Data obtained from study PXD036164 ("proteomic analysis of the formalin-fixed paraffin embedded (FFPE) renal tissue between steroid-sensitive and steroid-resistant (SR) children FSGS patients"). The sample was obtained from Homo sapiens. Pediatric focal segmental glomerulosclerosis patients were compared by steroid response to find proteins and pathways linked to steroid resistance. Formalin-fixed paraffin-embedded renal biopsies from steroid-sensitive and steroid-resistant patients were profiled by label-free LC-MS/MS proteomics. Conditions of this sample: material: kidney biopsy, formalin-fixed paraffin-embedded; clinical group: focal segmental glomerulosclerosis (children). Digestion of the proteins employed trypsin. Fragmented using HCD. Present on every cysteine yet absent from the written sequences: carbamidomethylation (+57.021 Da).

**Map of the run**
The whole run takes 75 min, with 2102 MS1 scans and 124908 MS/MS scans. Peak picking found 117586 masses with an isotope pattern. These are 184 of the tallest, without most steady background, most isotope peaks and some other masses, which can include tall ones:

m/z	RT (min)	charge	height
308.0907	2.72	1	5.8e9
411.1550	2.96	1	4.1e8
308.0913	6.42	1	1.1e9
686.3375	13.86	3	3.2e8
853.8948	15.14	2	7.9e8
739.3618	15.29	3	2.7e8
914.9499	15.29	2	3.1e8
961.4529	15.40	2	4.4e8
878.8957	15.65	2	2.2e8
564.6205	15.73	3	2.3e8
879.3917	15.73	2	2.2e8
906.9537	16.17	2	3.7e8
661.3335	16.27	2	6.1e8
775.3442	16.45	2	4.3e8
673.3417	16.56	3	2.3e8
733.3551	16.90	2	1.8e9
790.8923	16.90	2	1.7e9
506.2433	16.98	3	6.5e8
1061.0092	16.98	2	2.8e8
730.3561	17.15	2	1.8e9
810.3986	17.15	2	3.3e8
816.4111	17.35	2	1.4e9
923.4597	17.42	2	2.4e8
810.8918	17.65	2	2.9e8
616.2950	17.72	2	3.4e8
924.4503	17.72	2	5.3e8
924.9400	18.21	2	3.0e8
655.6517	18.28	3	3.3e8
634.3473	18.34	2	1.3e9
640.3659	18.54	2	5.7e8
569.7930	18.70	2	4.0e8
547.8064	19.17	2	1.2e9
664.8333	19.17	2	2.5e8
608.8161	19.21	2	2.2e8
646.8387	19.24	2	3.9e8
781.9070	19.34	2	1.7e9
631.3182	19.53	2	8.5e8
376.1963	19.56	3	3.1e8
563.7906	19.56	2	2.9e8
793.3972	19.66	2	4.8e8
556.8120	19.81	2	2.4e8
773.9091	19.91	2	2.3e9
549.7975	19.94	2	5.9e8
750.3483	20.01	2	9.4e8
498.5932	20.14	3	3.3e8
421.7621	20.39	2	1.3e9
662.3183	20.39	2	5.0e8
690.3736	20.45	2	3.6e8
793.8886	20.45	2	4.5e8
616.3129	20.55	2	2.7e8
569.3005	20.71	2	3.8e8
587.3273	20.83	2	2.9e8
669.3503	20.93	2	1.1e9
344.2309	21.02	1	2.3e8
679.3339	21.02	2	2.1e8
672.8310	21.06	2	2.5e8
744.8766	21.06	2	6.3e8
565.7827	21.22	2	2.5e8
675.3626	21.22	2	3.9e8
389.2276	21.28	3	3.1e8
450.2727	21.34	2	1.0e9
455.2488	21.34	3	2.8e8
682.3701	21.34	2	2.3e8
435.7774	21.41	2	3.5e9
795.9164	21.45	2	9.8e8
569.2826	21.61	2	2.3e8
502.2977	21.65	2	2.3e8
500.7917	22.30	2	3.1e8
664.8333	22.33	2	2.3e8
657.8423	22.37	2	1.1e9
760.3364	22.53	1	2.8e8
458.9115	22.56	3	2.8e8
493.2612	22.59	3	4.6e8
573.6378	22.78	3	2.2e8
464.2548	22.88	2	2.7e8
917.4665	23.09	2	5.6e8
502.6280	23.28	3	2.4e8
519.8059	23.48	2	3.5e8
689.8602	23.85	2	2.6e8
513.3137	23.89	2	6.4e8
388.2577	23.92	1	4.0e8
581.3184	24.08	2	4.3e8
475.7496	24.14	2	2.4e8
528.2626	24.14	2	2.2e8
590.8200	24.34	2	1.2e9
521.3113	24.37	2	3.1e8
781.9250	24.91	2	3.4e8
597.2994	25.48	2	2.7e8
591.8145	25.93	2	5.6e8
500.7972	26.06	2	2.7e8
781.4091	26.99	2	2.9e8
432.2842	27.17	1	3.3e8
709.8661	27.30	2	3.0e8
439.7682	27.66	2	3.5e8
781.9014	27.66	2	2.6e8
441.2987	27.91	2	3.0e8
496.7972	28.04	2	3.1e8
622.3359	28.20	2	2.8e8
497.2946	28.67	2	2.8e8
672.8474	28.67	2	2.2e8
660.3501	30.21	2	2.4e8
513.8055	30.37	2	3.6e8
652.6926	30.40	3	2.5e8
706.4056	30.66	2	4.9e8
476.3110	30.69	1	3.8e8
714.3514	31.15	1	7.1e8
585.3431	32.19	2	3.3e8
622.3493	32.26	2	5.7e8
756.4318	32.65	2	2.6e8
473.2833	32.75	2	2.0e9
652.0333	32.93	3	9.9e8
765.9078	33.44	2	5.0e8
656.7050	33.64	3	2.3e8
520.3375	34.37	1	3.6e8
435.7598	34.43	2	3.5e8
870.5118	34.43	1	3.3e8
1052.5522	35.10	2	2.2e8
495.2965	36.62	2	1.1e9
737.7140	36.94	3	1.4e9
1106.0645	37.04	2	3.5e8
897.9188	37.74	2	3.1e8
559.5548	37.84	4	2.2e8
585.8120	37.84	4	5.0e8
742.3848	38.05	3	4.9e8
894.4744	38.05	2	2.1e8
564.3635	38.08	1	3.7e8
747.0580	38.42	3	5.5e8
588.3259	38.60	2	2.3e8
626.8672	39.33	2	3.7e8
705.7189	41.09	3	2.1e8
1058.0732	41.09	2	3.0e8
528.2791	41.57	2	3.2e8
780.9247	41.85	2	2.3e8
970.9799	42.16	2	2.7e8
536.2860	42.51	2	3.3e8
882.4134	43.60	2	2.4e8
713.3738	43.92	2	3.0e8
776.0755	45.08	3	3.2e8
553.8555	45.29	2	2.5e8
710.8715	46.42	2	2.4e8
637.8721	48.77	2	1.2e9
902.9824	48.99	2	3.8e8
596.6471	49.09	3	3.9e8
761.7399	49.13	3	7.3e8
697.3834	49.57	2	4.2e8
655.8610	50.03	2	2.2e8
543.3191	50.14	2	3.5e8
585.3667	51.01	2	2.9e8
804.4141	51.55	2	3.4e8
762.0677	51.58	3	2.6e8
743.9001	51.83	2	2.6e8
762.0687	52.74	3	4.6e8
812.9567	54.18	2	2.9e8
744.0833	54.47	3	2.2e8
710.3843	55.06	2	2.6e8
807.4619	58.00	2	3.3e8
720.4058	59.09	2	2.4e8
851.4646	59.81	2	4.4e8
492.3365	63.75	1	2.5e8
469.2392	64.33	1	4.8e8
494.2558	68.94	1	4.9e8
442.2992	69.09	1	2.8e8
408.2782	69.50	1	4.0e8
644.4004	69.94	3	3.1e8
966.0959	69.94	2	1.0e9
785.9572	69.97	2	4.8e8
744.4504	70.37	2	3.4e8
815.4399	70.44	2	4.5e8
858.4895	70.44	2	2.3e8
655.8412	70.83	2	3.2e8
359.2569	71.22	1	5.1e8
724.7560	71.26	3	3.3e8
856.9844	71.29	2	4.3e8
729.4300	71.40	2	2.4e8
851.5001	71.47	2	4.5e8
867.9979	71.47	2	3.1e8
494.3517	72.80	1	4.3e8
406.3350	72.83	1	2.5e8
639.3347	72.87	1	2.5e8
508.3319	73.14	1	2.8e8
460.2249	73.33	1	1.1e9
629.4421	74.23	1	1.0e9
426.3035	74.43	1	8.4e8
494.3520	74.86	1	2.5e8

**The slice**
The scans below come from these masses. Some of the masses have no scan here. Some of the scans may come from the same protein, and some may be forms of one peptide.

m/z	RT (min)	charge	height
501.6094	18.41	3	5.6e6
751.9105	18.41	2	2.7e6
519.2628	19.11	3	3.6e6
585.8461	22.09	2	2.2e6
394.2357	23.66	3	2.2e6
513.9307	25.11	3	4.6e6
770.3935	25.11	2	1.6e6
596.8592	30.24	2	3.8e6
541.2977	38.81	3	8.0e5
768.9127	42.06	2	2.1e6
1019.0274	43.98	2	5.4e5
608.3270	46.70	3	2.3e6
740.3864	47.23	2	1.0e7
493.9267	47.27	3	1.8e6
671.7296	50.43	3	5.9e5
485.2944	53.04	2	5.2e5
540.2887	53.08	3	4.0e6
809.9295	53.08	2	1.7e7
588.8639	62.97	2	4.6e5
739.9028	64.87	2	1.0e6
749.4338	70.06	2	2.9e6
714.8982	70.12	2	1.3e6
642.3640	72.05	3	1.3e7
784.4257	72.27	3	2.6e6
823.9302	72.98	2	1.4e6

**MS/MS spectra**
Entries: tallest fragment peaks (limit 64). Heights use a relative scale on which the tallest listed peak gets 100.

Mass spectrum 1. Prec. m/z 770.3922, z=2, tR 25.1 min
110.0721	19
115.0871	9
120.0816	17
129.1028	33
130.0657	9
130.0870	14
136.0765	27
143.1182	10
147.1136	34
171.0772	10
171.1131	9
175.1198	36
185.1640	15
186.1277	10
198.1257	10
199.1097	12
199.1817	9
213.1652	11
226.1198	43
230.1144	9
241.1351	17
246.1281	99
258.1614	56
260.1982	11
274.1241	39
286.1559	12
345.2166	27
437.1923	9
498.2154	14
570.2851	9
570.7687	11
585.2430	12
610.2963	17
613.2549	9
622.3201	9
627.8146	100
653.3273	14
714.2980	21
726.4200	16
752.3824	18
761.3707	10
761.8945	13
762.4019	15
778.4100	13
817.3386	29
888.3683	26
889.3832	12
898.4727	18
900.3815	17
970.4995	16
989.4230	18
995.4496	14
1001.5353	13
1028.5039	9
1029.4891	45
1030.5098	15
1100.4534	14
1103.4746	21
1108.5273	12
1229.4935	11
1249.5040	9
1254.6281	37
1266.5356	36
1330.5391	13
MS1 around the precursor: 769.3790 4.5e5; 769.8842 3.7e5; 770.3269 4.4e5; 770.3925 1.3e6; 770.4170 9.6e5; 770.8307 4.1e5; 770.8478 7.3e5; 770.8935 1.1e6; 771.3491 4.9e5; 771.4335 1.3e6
Top hit: WVPQMGDHTEVLK (secure)
From: Hydroxymethylglutaryl-CoA lyase, mitochondrial (HMGCL, P35914)
Matched peaks: {"147.1136": "y1", "260.1982": "y2", "726.4200": "y6", "898.4727": "y8", "1254.6281": "y11", "627.8146": "y11++", "286.1559": "b2", "129.1028": "y1-H2O", "130.0870": "y1-NH3", "570.2851": "y10-H2O++", "570.7687": "y10-NH3++", "258.1614": "a2", "110.0721": "imm. H"}
Another precursor seems to contribute: CIYNTAGFYCDR/2 at m/z 770.33, with y1 175.1198, b2 274.1241, y6 817.3386, y7 888.3683, y8 989.4230, y10 1266.5356

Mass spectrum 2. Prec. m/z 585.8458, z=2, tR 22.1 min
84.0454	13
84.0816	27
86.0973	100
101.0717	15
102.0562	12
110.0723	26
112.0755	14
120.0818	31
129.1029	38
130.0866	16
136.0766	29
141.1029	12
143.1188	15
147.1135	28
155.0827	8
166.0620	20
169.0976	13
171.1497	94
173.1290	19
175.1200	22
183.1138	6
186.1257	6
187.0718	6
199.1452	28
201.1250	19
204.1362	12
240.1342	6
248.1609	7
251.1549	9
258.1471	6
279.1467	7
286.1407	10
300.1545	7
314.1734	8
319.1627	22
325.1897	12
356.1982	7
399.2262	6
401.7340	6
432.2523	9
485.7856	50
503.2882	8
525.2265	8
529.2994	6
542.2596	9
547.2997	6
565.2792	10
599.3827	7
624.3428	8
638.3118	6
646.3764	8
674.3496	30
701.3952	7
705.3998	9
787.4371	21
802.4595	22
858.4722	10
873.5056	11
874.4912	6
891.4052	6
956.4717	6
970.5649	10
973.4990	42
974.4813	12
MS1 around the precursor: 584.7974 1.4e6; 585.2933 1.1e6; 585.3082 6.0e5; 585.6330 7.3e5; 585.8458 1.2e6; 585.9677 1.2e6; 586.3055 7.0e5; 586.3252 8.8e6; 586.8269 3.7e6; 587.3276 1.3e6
Top hit: ISPAK[Formyl]VAEVTK (probable)
From: Hydroxymethylglutaryl-CoA lyase, mitochondrial (HMGCL, P35914)
Matched peaks: {"147.1135": "y1", "248.1609": "y2", "547.2997": "y5", "646.3764": "y6", "802.4595": "y7", "401.7340": "y7++", "873.5056": "y8", "970.5649": "y9", "485.7856": "y9++", "529.2994": "y10++", "201.1250": "b2", "129.1029": "y1-H2O", "130.0866": "y1-NH3", "183.1138": "b2-H2O", "173.1290": "a2", "300.1545": "internal-VAE", "325.1897": "internal-PAK[Formyl]", "399.2262": "internal-VAEV", "84.0454": "imm. E-H2O", "84.0816": "imm. K-NH3", "86.0973": "imm. L/I", "102.0562": "imm. E"}

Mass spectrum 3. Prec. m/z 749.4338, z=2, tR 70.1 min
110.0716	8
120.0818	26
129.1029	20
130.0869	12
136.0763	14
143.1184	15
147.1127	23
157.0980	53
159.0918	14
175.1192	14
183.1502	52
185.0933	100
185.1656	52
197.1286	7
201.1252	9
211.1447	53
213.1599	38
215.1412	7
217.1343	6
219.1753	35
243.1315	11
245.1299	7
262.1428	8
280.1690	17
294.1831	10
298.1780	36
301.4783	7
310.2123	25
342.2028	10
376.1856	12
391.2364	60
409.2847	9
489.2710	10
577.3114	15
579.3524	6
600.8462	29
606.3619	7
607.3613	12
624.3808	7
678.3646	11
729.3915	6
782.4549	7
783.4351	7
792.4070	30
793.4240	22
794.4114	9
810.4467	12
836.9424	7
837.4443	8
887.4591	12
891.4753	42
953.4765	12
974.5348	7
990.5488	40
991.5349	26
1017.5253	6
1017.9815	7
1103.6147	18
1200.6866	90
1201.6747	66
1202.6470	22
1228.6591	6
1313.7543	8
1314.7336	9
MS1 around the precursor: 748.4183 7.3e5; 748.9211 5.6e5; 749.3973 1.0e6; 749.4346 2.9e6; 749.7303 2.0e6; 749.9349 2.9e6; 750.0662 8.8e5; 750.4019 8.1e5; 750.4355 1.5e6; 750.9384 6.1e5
Top hit: SPLPLVVNTWPFK (secure)
From: N(4)-(beta-N-acetylglucosaminyl)-L-asparaginase (AGA, P20933)
Matched peaks: {"147.1127": "y1", "294.1831": "y2", "391.2364": "y3", "577.3114": "y4", "678.3646": "y5", "792.4070": "y6", "891.4753": "y7", "990.5488": "y8", "1200.6866": "y10", "600.8462": "y10++", "1313.7543": "y11", "185.0933": "b2", "298.1780": "b3", "129.1029": "y1-H2O", "130.0869": "y1-NH3", "280.1690": "b3-H2O", "157.0980": "a2", "183.1502": "internal-PL-CO", "185.1656": "internal-LV-CO", "211.1447": "internal-PL", "213.1599": "internal-LV", "217.1343": "internal-PF-CO", "245.1299": "internal-PF", "310.2123": "internal-PLV", "409.2847": "internal-PLVV", "120.0818": "imm. F", "159.0918": "imm. W"}

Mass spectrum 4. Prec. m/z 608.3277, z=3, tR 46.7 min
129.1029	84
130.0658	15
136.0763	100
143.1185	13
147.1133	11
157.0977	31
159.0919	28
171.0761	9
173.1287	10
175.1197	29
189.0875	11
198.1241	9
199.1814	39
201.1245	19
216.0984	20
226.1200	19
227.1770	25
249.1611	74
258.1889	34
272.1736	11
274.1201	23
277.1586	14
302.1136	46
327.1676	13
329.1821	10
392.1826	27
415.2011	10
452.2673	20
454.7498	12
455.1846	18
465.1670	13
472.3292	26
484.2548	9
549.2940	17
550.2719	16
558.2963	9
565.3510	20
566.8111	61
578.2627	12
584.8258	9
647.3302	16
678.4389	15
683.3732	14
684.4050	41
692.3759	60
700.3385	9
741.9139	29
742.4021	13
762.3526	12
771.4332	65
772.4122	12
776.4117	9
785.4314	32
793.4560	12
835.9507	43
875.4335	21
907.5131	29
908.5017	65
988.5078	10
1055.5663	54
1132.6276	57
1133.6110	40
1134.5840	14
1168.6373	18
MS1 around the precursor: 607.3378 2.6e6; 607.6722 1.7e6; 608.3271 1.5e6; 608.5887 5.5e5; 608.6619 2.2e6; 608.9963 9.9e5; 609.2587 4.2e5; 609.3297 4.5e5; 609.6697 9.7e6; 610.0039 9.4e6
Top hit: no peptide assigned

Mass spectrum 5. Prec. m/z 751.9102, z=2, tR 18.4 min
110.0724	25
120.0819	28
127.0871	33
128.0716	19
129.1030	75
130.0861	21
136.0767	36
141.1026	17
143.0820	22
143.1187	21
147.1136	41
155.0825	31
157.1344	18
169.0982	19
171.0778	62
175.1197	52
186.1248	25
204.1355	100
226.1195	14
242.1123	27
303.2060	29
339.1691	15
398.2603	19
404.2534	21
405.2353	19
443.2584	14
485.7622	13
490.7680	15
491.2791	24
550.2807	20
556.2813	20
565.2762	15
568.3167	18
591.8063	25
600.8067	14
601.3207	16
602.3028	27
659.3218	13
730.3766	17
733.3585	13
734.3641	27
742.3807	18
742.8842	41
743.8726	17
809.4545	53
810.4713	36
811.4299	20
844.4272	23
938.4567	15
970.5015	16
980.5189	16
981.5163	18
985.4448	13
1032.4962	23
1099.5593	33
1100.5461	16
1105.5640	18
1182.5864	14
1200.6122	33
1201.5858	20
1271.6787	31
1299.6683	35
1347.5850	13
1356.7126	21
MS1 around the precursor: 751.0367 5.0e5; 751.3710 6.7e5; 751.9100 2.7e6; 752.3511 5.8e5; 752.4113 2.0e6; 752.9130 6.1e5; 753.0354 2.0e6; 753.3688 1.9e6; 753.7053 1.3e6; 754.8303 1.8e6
Top hit: ALGRPTTLCETVGK (secure)
From: UDP-glucuronosyltransferase 2A3 (UGT2A3, Q6UWM9)
Matched peaks: {"147.1136": "y1", "204.1355": "y2", "303.2060": "y3", "404.2534": "y4", "1105.5640": "y10", "810.4713": "b8", "970.5015": "b9", "485.7622": "b9++", "1099.5593": "b10", "550.2807": "b10++", "1200.6122": "b11", "600.8067": "b11++", "1299.6683": "b12", "1356.7126": "b13", "129.1030": "y1-H2O", "130.0861": "y1-NH3", "186.1248": "y2-H2O", "1182.5864": "b11-H2O", "591.8063": "b11-H2O++", "157.1344": "a2", "1271.6787": "a12"}

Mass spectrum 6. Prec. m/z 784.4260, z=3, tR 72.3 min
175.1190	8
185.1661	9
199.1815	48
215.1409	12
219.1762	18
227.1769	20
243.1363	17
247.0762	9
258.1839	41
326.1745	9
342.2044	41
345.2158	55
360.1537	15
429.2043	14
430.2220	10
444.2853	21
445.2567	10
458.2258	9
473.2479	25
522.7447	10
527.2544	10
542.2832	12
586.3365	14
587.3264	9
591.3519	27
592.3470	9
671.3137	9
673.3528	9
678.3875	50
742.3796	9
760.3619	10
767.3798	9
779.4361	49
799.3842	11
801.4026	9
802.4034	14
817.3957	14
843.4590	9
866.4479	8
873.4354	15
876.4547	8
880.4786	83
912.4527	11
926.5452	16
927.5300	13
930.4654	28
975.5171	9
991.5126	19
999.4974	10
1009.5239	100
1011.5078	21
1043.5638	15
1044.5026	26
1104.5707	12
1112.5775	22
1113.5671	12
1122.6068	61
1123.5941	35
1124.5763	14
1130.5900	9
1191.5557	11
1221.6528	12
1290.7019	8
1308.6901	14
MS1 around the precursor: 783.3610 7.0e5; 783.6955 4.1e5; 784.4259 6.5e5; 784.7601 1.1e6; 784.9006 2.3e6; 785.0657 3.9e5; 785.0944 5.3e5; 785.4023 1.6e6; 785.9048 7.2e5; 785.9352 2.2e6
Top hit: no confident match

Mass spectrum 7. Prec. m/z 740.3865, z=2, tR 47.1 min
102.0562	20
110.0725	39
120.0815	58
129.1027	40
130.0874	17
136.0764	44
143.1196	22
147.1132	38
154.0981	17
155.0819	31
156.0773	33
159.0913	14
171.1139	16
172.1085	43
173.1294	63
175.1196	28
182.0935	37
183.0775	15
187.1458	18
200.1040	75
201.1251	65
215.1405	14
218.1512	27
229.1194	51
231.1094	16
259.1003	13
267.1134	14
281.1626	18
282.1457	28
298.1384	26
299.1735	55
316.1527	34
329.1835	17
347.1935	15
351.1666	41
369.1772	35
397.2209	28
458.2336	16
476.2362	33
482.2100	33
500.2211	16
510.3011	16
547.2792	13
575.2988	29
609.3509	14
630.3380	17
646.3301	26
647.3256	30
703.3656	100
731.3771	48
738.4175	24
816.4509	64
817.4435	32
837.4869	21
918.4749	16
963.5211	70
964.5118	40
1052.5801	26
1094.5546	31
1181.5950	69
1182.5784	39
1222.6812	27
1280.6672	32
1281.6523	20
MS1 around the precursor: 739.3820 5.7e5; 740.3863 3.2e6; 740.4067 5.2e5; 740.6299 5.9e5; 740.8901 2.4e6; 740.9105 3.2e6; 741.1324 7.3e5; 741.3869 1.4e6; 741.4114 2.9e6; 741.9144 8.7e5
Top hit: QAVSMFLGAVEEAK (secure)
From: Alpha-aminoadipic semialdehyde dehydrogenase (ALDH7A1, P49419)
Matched peaks: {"147.1132": "y1", "218.1512": "y2", "347.1935": "y3", "476.2362": "y4", "575.2988": "y5", "703.3656": "y7", "816.4509": "y8", "963.5211": "y9", "1094.5546": "y10", "1181.5950": "y11", "1280.6672": "y12", "200.1040": "b2", "299.1735": "b3", "129.1027": "y1-H2O", "130.0874": "y1-NH3", "201.1251": "y2-NH3", "329.1835": "y3-H2O", "458.2336": "y4-H2O", "182.0935": "b2-H2O", "183.0775": "b2-NH3", "281.1626": "b3-H2O", "282.1457": "b3-NH3", "369.1772": "b4-NH3", "500.2211": "b5-NH3", "172.1085": "a2", "731.3771": "precursor-H2O++", "143.1196": "internal-AV-CO", "171.1139": "internal-AV", "229.1194": "internal-VE", "102.0562": "imm. E", "120.0815": "imm. F"}

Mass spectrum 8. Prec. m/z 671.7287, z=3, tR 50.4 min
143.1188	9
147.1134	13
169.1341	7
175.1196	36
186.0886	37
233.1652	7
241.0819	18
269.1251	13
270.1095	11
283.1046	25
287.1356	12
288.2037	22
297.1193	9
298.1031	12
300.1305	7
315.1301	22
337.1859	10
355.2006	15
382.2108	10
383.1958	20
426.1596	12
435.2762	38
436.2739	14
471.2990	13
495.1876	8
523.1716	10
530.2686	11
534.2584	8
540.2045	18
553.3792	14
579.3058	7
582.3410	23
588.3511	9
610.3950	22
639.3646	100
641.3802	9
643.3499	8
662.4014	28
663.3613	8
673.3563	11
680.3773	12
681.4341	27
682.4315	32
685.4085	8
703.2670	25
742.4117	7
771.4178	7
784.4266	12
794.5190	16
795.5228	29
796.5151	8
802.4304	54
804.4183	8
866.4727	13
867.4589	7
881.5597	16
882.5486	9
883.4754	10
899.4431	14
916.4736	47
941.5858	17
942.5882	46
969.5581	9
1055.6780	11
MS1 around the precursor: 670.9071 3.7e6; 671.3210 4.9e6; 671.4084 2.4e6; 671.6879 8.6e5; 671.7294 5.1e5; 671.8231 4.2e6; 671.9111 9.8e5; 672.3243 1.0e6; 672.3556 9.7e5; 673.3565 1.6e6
Top hit: GIQK[Methyl]FPGINYPVLTPNLK (outside chance)
From: Hydroxymethylglutaryl-CoA lyase, mitochondrial (HMGCL, P35914), if the peptide is right
Matched peaks: {"147.1134": "y1", "471.2990": "y4", "881.5597": "y8", "588.3511": "b5", "685.4085": "b6", "742.4117": "b7", "969.5581": "b9", "143.1188": "a2"}

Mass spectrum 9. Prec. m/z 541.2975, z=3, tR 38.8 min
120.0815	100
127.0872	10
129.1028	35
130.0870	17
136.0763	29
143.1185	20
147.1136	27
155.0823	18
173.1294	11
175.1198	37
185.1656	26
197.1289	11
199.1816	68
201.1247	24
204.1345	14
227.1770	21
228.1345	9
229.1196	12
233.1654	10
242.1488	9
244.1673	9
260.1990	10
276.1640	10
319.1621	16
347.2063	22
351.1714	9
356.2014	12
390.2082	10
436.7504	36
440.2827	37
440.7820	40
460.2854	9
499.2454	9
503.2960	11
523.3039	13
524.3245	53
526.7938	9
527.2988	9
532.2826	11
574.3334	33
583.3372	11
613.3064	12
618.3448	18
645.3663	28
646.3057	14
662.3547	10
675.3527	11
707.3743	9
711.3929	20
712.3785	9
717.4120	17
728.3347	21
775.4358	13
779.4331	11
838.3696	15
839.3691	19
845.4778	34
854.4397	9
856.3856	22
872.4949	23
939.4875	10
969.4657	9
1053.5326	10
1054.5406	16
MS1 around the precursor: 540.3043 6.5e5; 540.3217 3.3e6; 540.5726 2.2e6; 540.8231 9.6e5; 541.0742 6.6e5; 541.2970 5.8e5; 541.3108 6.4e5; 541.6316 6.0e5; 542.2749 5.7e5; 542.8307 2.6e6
Top hit: QAVSMFLGAVEEAK[Methyl]K (outside chance); else QAVSMFLGAVEE[Methyl]AKK (outside chance); else QAVSMFLGAVE[Methyl]EAKK (outside chance)
From: Alpha-aminoadipic semialdehyde dehydrogenase (ALDH7A1, P49419), if the peptide is right
Matched peaks, assuming the first: {"147.1136": "y1", "618.3448": "y5", "717.4120": "y6", "845.4778": "y8", "662.3547": "y12++", "129.1028": "y1-H2O", "130.0870": "y1-NH3", "646.3057": "b6-H2O", "120.0815": "imm. F"}

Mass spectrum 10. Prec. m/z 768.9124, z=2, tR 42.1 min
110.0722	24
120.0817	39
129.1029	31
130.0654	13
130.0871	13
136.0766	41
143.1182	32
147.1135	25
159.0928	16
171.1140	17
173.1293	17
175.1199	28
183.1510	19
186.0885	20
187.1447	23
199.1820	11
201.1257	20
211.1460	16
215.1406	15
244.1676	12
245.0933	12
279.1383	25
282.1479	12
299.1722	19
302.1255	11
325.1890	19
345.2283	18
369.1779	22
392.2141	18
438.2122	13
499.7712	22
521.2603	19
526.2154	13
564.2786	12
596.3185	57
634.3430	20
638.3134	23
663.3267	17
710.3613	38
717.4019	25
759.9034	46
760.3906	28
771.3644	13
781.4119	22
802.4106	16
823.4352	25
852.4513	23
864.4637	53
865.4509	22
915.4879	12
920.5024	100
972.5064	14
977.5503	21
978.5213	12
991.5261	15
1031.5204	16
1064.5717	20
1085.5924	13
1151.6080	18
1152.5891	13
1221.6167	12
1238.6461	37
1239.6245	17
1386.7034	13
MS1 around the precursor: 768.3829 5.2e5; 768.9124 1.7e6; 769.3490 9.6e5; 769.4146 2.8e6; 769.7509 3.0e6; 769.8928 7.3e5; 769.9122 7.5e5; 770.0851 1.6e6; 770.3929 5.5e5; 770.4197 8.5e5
Top hit: QGLSSSIFTK[Formyl]DLGR (probable)
From: Alpha-aminoadipic semialdehyde dehydrogenase (ALDH7A1, P49419)
Matched peaks: {"175.1199": "y1", "345.2283": "y3", "717.4019": "y6", "864.4637": "y7", "977.5503": "y8", "1064.5717": "y9", "1151.6080": "y10", "1238.6461": "y11", "186.0885": "b2", "299.1722": "b3", "1221.6167": "y11-NH3", "282.1479": "b3-NH3", "369.1779": "b4-NH3", "802.4106": "b8-H2O", "759.9034": "precursor-H2O++", "760.3906": "precursor-NH3++", "120.0817": "imm. F"}

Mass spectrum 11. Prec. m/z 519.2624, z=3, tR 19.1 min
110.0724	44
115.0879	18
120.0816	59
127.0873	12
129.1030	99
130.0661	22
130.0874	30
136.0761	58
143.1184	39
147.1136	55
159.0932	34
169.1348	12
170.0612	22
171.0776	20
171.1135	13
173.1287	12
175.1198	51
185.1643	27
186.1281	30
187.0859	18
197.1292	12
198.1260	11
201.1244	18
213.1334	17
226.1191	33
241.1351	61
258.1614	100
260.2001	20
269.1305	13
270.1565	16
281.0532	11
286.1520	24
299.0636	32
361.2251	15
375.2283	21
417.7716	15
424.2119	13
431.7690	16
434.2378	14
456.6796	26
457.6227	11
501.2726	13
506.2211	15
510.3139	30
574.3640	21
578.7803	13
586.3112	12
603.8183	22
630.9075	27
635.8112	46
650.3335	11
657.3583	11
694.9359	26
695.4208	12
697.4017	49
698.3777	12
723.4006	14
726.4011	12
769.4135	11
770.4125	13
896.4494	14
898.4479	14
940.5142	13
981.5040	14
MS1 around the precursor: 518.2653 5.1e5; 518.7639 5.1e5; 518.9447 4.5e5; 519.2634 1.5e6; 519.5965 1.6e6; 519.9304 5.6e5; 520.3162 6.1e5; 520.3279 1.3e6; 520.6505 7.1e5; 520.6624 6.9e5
Compared with scan 1, this peptide measures about 16.00 Da heavier. The peaks in common include that scan's b2, y1 and y2. Shifted by that mass, divided by the ion's charge: scan 1's y11++ to 635.8112.
Top hit: WVPQM[Oxidation]GDHTEVLK (probable)
From: Hydroxymethylglutaryl-CoA lyase, mitochondrial (HMGCL, P35914)
Matched peaks: {"147.1136": "y1", "260.2001": "y2", "726.4011": "y6", "898.4479": "y8", "635.8112": "y11++", "286.1520": "b2", "129.1030": "y1-H2O", "130.0874": "y1-NH3", "578.7803": "y10-NH3++", "258.1614": "a2", "110.0724": "imm. H", "159.0932": "imm. W"}

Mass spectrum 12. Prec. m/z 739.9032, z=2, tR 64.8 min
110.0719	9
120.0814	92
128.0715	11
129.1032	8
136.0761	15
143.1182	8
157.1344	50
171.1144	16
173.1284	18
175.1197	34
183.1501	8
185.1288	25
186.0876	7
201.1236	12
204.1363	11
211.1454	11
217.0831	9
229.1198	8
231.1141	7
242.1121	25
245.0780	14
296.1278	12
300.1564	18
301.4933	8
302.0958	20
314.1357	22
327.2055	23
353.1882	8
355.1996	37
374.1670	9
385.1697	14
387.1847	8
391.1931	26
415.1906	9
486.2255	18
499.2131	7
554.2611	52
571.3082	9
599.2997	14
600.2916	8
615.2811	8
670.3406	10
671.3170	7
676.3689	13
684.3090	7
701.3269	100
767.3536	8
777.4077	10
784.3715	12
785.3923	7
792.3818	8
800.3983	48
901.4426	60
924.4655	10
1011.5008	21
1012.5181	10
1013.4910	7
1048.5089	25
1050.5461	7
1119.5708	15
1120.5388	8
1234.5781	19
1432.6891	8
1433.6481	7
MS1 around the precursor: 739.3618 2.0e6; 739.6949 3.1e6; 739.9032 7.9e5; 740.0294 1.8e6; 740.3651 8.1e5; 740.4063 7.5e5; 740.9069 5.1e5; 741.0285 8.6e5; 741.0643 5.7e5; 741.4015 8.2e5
Top hit: [Formyl]-VNLLSFTGSTQVGK (favoured)
From: Alpha-aminoadipic semialdehyde dehydrogenase (ALDH7A1, P49419), if the peptide is right
Matched peaks: {"204.1363": "y2", "676.3689": "y7", "777.4077": "y8", "924.4655": "y9", "1011.5008": "y10", "128.0715": "b1", "242.1121": "b2", "355.1996": "b3", "129.1032": "y1-H2O", "327.2055": "a3", "374.1670": "internal-GSTQ", "120.0814": "imm. F"}

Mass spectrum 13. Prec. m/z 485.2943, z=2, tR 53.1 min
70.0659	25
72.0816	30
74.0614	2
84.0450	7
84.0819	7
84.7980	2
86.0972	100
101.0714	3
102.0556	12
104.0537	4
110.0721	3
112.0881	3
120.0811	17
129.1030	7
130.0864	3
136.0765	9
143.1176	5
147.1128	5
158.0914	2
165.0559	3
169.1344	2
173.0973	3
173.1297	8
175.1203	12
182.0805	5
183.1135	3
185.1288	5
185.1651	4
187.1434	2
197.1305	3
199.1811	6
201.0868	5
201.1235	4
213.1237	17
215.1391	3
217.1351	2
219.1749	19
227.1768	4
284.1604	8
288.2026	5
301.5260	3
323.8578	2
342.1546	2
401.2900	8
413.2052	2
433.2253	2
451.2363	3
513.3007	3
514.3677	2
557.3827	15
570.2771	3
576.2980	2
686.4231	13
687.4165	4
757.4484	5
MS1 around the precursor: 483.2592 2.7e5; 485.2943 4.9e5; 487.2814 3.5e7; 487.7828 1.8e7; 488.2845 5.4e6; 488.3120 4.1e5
Top hit: [Formyl]-ALAEGVLLR (probable)
From: Glutathione synthetase (GSS, P48637)
Matched peaks: {"175.1203": "y1", "288.2026": "y2", "401.2900": "y3", "557.3827": "y5", "686.4231": "y6", "757.4484": "y7", "213.1237": "b2", "284.1604": "b3", "413.2052": "b4", "158.0914": "y1-NH3", "185.1288": "a2", "199.1811": "internal-LL-CO", "201.0868": "internal-AE", "227.1768": "internal-LL", "72.0816": "imm. V", "84.0450": "imm. E-H2O", "86.0972": "imm. L/I", "102.0556": "imm. E", "112.0881": "imm. R-NH3"}

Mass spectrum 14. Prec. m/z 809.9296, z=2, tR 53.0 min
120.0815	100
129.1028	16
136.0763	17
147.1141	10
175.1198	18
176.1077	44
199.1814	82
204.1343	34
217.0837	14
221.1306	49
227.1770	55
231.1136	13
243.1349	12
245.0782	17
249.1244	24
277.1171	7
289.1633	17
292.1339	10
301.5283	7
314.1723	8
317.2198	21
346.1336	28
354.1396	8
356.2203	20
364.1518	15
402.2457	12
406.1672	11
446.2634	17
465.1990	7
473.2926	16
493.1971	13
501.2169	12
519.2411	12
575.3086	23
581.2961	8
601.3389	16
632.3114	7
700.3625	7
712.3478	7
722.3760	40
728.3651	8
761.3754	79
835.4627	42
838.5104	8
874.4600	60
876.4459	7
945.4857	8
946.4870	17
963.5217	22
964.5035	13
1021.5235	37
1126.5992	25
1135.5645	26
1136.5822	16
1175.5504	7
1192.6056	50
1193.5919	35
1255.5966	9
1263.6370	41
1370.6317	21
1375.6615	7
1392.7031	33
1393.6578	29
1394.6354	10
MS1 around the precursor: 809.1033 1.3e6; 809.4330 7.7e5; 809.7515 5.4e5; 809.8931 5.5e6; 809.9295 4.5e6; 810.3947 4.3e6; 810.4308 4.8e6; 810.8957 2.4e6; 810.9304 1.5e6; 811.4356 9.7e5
Top hit: LLEAGNFICQALNR (secure)
From: Hydroxymethylglutaryl-CoA lyase, mitochondrial (HMGCL, P35914)
Matched peaks: {"175.1198": "y1", "289.1633": "y2", "402.2457": "y3", "601.3389": "y5", "761.3754": "y6", "874.4600": "y7", "1021.5235": "y8", "1135.5645": "y9", "1192.6056": "y10", "1263.6370": "y11", "632.3114": "y11++", "227.1770": "b2", "356.2203": "b3", "1175.5504": "y10-NH3", "1375.6615": "y12-NH3", "581.2961": "b6-NH3", "728.3651": "b7-NH3", "199.1814": "a2", "243.1349": "internal-LE", "314.1723": "internal-LEA", "120.0815": "imm. F"}
Another precursor seems to contribute: FTDEYQLFEELGK/2 at m/z 809.89, with y1 147.1141, y2 204.1343, b2 249.1244, y3 317.2198, b3 364.1518, y4 446.2634, b4 493.1971, y5 575.3086, y6 722.3760, y7 835.4627, y8 963.5217

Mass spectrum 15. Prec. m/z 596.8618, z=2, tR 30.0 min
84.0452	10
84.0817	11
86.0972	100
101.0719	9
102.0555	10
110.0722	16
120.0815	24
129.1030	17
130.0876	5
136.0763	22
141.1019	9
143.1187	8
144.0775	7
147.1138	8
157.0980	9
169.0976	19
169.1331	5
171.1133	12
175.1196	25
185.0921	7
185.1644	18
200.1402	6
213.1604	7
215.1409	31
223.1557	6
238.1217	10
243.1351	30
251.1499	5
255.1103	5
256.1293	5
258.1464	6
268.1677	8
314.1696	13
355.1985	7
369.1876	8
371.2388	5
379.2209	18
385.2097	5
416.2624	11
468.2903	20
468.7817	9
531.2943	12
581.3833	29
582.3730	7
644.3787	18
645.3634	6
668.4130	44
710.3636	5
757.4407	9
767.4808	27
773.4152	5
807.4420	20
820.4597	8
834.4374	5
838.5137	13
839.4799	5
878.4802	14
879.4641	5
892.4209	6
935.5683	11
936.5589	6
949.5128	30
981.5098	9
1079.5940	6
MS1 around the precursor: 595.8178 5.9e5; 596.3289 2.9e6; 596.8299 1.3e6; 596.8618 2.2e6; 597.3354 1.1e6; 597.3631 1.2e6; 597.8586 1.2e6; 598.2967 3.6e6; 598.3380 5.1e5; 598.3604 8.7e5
Top hit: LGSPAVSPLPVR (secure)
From: Sodium-dependent phosphate transport protein 2A (SLC34A1, Q06495)
Matched peaks: {"175.1196": "y1", "371.2388": "y3", "581.3833": "y5", "668.4130": "y6", "767.4808": "y7", "838.5137": "y8", "935.5683": "y9", "468.2903": "y9++", "171.1133": "b2", "258.1464": "b3", "355.1985": "b4", "143.1187": "a2", "238.1217": "internal-SPA-H2O", "256.1293": "internal-SPA", "268.1677": "internal-PAV", "86.0972": "imm. L/I"}
Another precursor seems to contribute: LEAAYLDLQR/2 at m/z 596.33, with b2 243.1351, b3 314.1696, b4 385.2097, y3 416.2624, y4 531.2943, y5 644.3787, y6 807.4420, y7 878.4802, y8 949.5128

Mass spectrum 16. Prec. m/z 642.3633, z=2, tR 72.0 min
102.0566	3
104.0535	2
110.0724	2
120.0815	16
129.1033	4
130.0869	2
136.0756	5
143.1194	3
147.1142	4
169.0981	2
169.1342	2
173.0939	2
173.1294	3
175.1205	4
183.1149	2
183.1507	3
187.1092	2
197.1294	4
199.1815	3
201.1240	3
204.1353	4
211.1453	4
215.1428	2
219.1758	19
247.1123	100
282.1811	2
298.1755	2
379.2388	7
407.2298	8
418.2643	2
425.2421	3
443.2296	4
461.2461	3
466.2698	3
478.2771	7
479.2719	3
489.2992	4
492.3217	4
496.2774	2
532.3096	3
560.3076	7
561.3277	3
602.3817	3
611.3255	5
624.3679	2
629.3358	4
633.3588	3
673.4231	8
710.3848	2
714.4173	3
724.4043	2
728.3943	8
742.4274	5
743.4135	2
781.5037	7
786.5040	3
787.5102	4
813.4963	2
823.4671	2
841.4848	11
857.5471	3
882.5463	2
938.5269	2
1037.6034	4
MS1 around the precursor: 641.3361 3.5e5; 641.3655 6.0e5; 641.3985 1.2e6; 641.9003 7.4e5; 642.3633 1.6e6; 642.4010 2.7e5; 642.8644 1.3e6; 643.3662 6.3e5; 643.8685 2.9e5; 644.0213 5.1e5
Top hit: LPAPLSYVPVPM (secure)
From: UDP-glucuronosyltransferase 2A3 (UGT2A3, Q6UWM9)
Matched peaks: {"247.1123": "y2", "443.2296": "y4", "211.1453": "b2", "282.1811": "b3", "379.2388": "b4", "492.3217": "b5", "742.4274": "b7", "841.4848": "b8", "938.5269": "b9", "1037.6034": "b10", "724.4043": "b7-H2O", "823.4671": "b8-H2O", "183.1507": "a2", "714.4173": "a7", "633.3588": "precursor-H2O++", "169.0981": "internal-PA", "169.1342": "internal-VP-CO", "173.1294": "internal-LS-CO", "183.1149": "internal-LS-H2O", "197.1294": "internal-VP", "201.1240": "internal-LS", "298.1755": "internal-PLS", "466.2698": "internal-PAPLS", "560.3076": "internal-PLSYV", "629.3358": "internal-PAPLSY", "104.0535": "imm. M", "136.0756": "imm. Y"}

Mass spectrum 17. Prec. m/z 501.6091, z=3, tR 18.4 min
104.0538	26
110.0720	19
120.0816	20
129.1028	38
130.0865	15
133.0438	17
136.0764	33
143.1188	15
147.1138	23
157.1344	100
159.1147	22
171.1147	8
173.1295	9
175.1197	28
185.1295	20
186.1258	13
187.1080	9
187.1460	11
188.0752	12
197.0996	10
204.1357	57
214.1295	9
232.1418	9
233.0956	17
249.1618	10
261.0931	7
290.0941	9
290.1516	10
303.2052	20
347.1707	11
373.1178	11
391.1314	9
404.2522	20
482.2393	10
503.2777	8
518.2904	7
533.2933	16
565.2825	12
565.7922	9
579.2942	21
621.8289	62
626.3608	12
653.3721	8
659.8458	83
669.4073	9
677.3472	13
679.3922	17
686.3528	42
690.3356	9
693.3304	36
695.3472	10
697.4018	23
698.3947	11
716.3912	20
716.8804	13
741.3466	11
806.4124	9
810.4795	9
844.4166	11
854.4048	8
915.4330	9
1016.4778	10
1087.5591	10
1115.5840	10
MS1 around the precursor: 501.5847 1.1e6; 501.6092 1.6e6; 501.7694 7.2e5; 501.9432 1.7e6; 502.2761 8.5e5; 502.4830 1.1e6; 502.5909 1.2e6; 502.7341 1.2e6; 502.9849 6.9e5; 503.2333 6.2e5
Same neutral mass as scan 5, in a different charge state and at about the same time. The peaks in common include scan 5's b8, y1, y2, y3 and y4.
Top hit: ALGRPTTLCETVGK (secure)
From: UDP-glucuronosyltransferase 2A3 (UGT2A3, Q6UWM9)
Matched peaks: {"147.1138": "y1", "204.1357": "y2", "303.2052": "y3", "404.2522": "y4", "533.2933": "y5", "693.3304": "y6", "347.1707": "y6++", "806.4124": "y7", "659.8458": "y12++", "716.3912": "y13++", "185.1295": "b2", "697.4018": "b7", "810.4795": "b8", "129.1028": "y1-H2O", "130.0865": "y1-NH3", "186.1258": "y2-H2O", "187.1080": "y2-NH3", "1087.5591": "y10-H2O", "679.3922": "b7-H2O", "157.1344": "a2", "669.4073": "a7", "143.1188": "internal-LG-CO", "171.1147": "internal-LG", "214.1295": "internal-GR", "373.1178": "internal-CET-H2O", "391.1314": "internal-CET", "133.0438": "imm. C(cam)"}

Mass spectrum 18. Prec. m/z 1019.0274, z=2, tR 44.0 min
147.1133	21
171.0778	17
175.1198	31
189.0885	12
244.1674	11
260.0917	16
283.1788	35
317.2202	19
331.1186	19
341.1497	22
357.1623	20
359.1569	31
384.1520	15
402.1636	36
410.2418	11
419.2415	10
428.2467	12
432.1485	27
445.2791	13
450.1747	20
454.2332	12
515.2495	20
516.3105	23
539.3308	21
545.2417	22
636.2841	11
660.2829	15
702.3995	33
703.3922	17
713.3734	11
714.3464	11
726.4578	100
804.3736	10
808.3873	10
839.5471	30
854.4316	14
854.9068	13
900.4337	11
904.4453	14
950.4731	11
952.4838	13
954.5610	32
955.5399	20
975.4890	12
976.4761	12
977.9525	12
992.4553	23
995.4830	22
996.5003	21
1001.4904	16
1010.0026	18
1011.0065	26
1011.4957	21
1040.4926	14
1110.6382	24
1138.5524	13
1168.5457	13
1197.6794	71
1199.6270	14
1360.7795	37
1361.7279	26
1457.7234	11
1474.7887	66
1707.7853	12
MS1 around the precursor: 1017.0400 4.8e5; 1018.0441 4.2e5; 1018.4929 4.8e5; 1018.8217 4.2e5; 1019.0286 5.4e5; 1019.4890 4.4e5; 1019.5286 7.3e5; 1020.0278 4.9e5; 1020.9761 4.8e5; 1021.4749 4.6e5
Top hit: STCTINYSK[Formyl]DLPLAQGIK (probable)
From: Alpha-aminoadipic semialdehyde dehydrogenase (ALDH7A1, P49419)
Matched peaks: {"147.1133": "y1", "317.2202": "y3", "445.2791": "y4", "516.3105": "y5", "726.4578": "y7", "839.5471": "y8", "954.5610": "y9", "1110.6382": "y10", "1197.6794": "y11", "1474.7887": "y13", "975.4890": "y17++", "189.0885": "b2", "428.2467": "y4-NH3", "171.0778": "b2-H2O", "432.1485": "b4-H2O", "545.2417": "b5-H2O", "1010.0026": "precursor-H2O++", "359.1569": "internal-SK[Formyl]D", "410.2418": "internal-PLAQ"}

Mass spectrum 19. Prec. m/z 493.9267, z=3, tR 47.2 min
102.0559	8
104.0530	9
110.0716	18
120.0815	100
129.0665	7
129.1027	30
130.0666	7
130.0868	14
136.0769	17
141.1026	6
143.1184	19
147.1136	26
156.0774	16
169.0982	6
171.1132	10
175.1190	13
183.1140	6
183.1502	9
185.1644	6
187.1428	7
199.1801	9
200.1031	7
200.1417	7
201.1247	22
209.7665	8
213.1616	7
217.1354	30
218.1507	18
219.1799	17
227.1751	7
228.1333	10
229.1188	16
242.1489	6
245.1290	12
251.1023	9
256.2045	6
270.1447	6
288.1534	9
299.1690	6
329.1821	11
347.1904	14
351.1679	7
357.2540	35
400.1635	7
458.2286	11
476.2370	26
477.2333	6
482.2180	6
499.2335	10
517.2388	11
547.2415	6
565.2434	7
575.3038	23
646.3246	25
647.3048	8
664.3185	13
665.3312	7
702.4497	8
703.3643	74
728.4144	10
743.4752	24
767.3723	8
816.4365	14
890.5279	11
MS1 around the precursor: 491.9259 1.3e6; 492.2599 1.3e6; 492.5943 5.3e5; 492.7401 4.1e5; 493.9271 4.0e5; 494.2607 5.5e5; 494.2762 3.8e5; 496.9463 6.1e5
The same neutral mass as scan 7, in a different charge state and at about the same time. Recurring here: that scan's b3, y1, y2, y3, y4, y5, y7 and y8.
Top hit: QAVSMFLGAVEEAK (secure)
From: Alpha-aminoadipic semialdehyde dehydrogenase (ALDH7A1, P49419)
Matched peaks: {"147.1136": "y1", "218.1507": "y2", "347.1904": "y3", "476.2370": "y4", "575.3038": "y5", "288.1534": "y5++", "703.3643": "y7", "816.4365": "y8", "200.1031": "b2", "299.1690": "b3", "517.2388": "b5", "664.3185": "b6", "129.1027": "y1-H2O", "130.0868": "y1-NH3", "201.1247": "y2-NH3", "329.1821": "y3-H2O", "458.2286": "y4-H2O", "499.2335": "b5-H2O", "129.0665": "internal-GA", "143.1184": "internal-AV-CO", "171.1132": "internal-AV", "228.1333": "internal-GAV", "229.1188": "internal-VE", "242.1489": "internal-LGA", "102.0559": "imm. E", "104.0530": "imm. M", "120.0815": "imm. F"}

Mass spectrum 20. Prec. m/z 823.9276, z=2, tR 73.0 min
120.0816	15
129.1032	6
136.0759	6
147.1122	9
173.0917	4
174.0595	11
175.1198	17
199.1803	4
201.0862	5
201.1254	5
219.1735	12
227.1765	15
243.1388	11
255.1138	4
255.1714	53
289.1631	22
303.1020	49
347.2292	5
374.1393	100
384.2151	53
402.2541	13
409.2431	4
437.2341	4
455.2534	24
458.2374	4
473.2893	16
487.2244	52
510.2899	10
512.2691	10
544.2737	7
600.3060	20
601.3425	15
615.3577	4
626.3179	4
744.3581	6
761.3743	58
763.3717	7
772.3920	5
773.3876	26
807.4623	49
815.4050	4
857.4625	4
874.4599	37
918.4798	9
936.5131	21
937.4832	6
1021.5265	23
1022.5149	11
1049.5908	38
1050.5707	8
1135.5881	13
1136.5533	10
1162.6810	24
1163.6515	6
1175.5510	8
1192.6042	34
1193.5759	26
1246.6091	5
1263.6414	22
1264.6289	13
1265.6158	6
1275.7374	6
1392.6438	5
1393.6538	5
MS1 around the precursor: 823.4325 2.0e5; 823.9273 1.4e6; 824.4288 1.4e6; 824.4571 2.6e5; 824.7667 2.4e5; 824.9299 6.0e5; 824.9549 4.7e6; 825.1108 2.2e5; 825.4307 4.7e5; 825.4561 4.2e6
Compared with scan 14, this peptide measures about 28.00 Da heavier. Shared peaks include scan 14's y2, y5, y6, y7, y8, y9, y10 and y11. Shifted by that mass: scan 14's b2 to 255.1714, b3 to 384.2151.
Top hit: [Formyl]-LLEAGNFICQALNR (probable)
From: Hydroxymethylglutaryl-CoA lyase, mitochondrial (HMGCL, P35914)
Matched peaks: {"175.1198": "y1", "289.1631": "y2", "473.2893": "y4", "601.3425": "y5", "761.3743": "y6", "874.4599": "y7", "1021.5265": "y8", "1135.5881": "y9", "1192.6042": "y10", "1263.6414": "y11", "255.1714": "b2", "384.2151": "b3", "455.2534": "b4", "512.2691": "b5", "626.3179": "b6", "773.3876": "b7", "744.3581": "y6-NH3", "1175.5510": "y10-NH3", "1246.6091": "y11-NH3", "437.2341": "b4-H2O", "227.1765": "a2", "815.4050": "precursor-NH3++", "173.0917": "internal-EA-CO", "201.0862": "internal-EA", "120.0816": "imm. F"}

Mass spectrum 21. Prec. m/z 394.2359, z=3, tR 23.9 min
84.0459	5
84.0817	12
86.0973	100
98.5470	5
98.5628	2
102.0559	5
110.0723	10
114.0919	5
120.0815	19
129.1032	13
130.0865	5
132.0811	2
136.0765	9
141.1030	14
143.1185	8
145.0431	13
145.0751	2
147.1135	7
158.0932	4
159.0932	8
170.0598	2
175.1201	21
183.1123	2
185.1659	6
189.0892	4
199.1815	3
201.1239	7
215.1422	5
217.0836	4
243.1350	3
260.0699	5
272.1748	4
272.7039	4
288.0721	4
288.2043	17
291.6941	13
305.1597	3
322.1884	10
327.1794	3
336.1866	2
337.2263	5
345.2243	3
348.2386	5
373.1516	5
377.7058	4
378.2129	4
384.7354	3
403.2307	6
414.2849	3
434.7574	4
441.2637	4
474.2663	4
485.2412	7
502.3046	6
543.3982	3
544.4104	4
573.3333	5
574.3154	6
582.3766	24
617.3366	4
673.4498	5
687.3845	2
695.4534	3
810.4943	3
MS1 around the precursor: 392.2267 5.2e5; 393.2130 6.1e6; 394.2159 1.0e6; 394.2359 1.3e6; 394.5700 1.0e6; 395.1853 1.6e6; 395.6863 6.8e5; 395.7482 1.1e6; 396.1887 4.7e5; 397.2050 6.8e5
Top hit: IWADIPAPK[Methyl]R (probable)
From: Alpha-aminoadipic semialdehyde dehydrogenase (ALDH7A1, P49419)
Matched peaks: {"175.1201": "y1", "414.2849": "y3", "582.3766": "y5", "291.6941": "y5++", "695.4534": "y6", "348.2386": "y6++", "810.4943": "y7", "441.2637": "y8++", "158.0932": "y1-NH3", "272.1748": "a2", "373.1516": "internal-WAD", "86.0973": "imm. L/I", "159.0932": "imm. W"}

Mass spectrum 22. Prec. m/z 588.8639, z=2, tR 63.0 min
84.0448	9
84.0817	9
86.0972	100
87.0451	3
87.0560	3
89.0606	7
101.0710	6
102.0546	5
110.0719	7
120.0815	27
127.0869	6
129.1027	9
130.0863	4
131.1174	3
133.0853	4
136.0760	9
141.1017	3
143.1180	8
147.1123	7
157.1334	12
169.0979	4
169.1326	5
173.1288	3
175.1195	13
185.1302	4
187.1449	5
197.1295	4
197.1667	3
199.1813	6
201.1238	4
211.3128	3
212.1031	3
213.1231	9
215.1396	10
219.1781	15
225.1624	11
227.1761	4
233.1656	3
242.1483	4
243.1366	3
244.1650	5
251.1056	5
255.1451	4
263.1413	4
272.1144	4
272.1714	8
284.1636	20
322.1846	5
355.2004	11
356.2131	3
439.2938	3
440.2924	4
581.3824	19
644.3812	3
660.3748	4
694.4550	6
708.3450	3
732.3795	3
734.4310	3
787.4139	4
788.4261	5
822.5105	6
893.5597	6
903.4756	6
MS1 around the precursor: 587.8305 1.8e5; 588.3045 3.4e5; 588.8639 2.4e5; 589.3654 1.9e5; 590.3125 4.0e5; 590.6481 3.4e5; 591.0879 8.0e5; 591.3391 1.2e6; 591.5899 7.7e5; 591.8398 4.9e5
Top hit: [Formyl]-ALAAQLPVLPR (probable)
From: Oxaloacetate tautomerase FAHD2A, mitochondrial (FAHD2A, Q96GK7)
Matched peaks: {"175.1195": "y1", "272.1714": "y2", "581.3824": "y5", "694.4550": "y6", "822.5105": "y7", "893.5597": "y8", "213.1231": "b2", "284.1636": "b3", "355.2004": "b4", "255.1451": "y2-NH3", "185.1302": "a2", "169.1326": "internal-PV-CO", "197.1295": "internal-PV", "242.1483": "internal-QL", "84.0448": "imm. Q-NH3", "86.0972": "imm. L/I", "101.0710": "imm. Q"}

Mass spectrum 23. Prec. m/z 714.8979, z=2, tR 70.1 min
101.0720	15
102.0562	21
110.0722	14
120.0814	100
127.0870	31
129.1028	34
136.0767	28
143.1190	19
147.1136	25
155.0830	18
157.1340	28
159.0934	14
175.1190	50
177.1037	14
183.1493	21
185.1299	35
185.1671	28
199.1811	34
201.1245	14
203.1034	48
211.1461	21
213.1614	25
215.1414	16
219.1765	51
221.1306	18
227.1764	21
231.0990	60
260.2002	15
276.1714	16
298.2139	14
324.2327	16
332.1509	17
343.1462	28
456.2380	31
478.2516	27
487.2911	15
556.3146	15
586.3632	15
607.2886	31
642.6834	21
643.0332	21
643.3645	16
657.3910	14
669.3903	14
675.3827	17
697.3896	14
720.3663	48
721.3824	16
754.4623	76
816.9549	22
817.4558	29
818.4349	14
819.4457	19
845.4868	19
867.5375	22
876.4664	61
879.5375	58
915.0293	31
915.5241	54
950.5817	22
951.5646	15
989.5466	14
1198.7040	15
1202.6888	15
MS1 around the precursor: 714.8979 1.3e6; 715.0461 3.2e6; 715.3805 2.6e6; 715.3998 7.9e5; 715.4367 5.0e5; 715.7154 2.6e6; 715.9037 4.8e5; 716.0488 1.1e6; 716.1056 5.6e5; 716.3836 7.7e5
Top hit: TETFAPILYVFK (secure)
From: Alpha-aminoadipic semialdehyde dehydrogenase (ALDH7A1, P49419)
Matched peaks: {"147.1136": "y1", "556.3146": "y4", "669.3903": "y5", "879.5375": "y7", "950.5817": "y8", "1198.7040": "y10", "231.0990": "b2", "332.1509": "b3", "129.1028": "y1-H2O", "276.1714": "y2-H2O", "203.1034": "a2", "324.2327": "internal-PIL", "487.2911": "internal-PILY", "586.3632": "internal-PILYV", "102.0562": "imm. E", "120.0814": "imm. F", "136.0767": "imm. Y"}

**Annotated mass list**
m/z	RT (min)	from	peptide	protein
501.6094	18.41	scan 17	ALGRPTTLCETVGK	UGT2A3
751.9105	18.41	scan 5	ALGRPTTLCETVGK	UGT2A3
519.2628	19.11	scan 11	WVPQM[Oxidation]GDHTEVLK	HMGCL
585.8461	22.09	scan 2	ISPAK[Formyl]VAEVTK	HMGCL
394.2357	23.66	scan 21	IWADIPAPK[Methyl]R	ALDH7A1
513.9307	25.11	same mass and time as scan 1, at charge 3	WVPQMGDHTEVLK	HMGCL
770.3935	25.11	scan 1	WVPQMGDHTEVLK	HMGCL
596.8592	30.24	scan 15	LGSPAVSPLPVR	SLC34A1
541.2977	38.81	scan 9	QAVSMFLGAVEEAK[Methyl]K (only a guess)	ALDH7A1, if the peptide is right
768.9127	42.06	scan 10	QGLSSSIFTK[Formyl]DLGR	ALDH7A1
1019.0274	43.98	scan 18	STCTINYSK[Formyl]DLPLAQGIK	ALDH7A1
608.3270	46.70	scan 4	unknown	-
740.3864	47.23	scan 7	QAVSMFLGAVEEAK	ALDH7A1
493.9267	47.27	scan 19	QAVSMFLGAVEEAK	ALDH7A1
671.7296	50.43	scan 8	GIQK[Methyl]FPGINYPVLTPNLK (only a guess)	HMGCL, if the peptide is right
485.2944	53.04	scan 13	[Formyl]-ALAEGVLLR	GSS
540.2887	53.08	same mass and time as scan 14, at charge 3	LLEAGNFICQALNR	HMGCL
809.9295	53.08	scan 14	LLEAGNFICQALNR	HMGCL
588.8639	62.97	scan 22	[Formyl]-ALAAQLPVLPR	FAHD2A
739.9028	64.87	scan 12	[Formyl]-VNLLSFTGSTQVGK (uncertain)	ALDH7A1, if the peptide is right
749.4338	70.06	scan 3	SPLPLVVNTWPFK	AGA
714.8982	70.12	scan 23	TETFAPILYVFK	ALDH7A1
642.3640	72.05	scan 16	LPAPLSYVPVPM	UGT2A3
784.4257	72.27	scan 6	unknown	-
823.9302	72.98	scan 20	[Formyl]-LLEAGNFICQALNR	HMGCL

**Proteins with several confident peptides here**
- Scans 1, 2, 11, 14 and 20: 3 peptides of Hydroxymethylglutaryl-CoA lyase, mitochondrial (HMGCL, P35914). These scans cover residues 81-93, 180-190 and 299-312 of its 325 residues. Scan 8 may belong here too.
- Scans 5, 16 and 17: 2 peptides of UDP-glucuronosyltransferase 2A3 (UGT2A3, Q6UWM9). These scans cover residues 185-196 and 237-250 of its 527 residues.
- Scans 7, 10, 18, 19, 21 and 23: 5 peptides of Alpha-aminoadipic semialdehyde dehydrogenase (ALDH7A1, P49419). These scans cover residues 101-110, 376-389, 426-437, 453-466 and 520-537 of its 539 residues. Scans 9 and 12 may belong here too.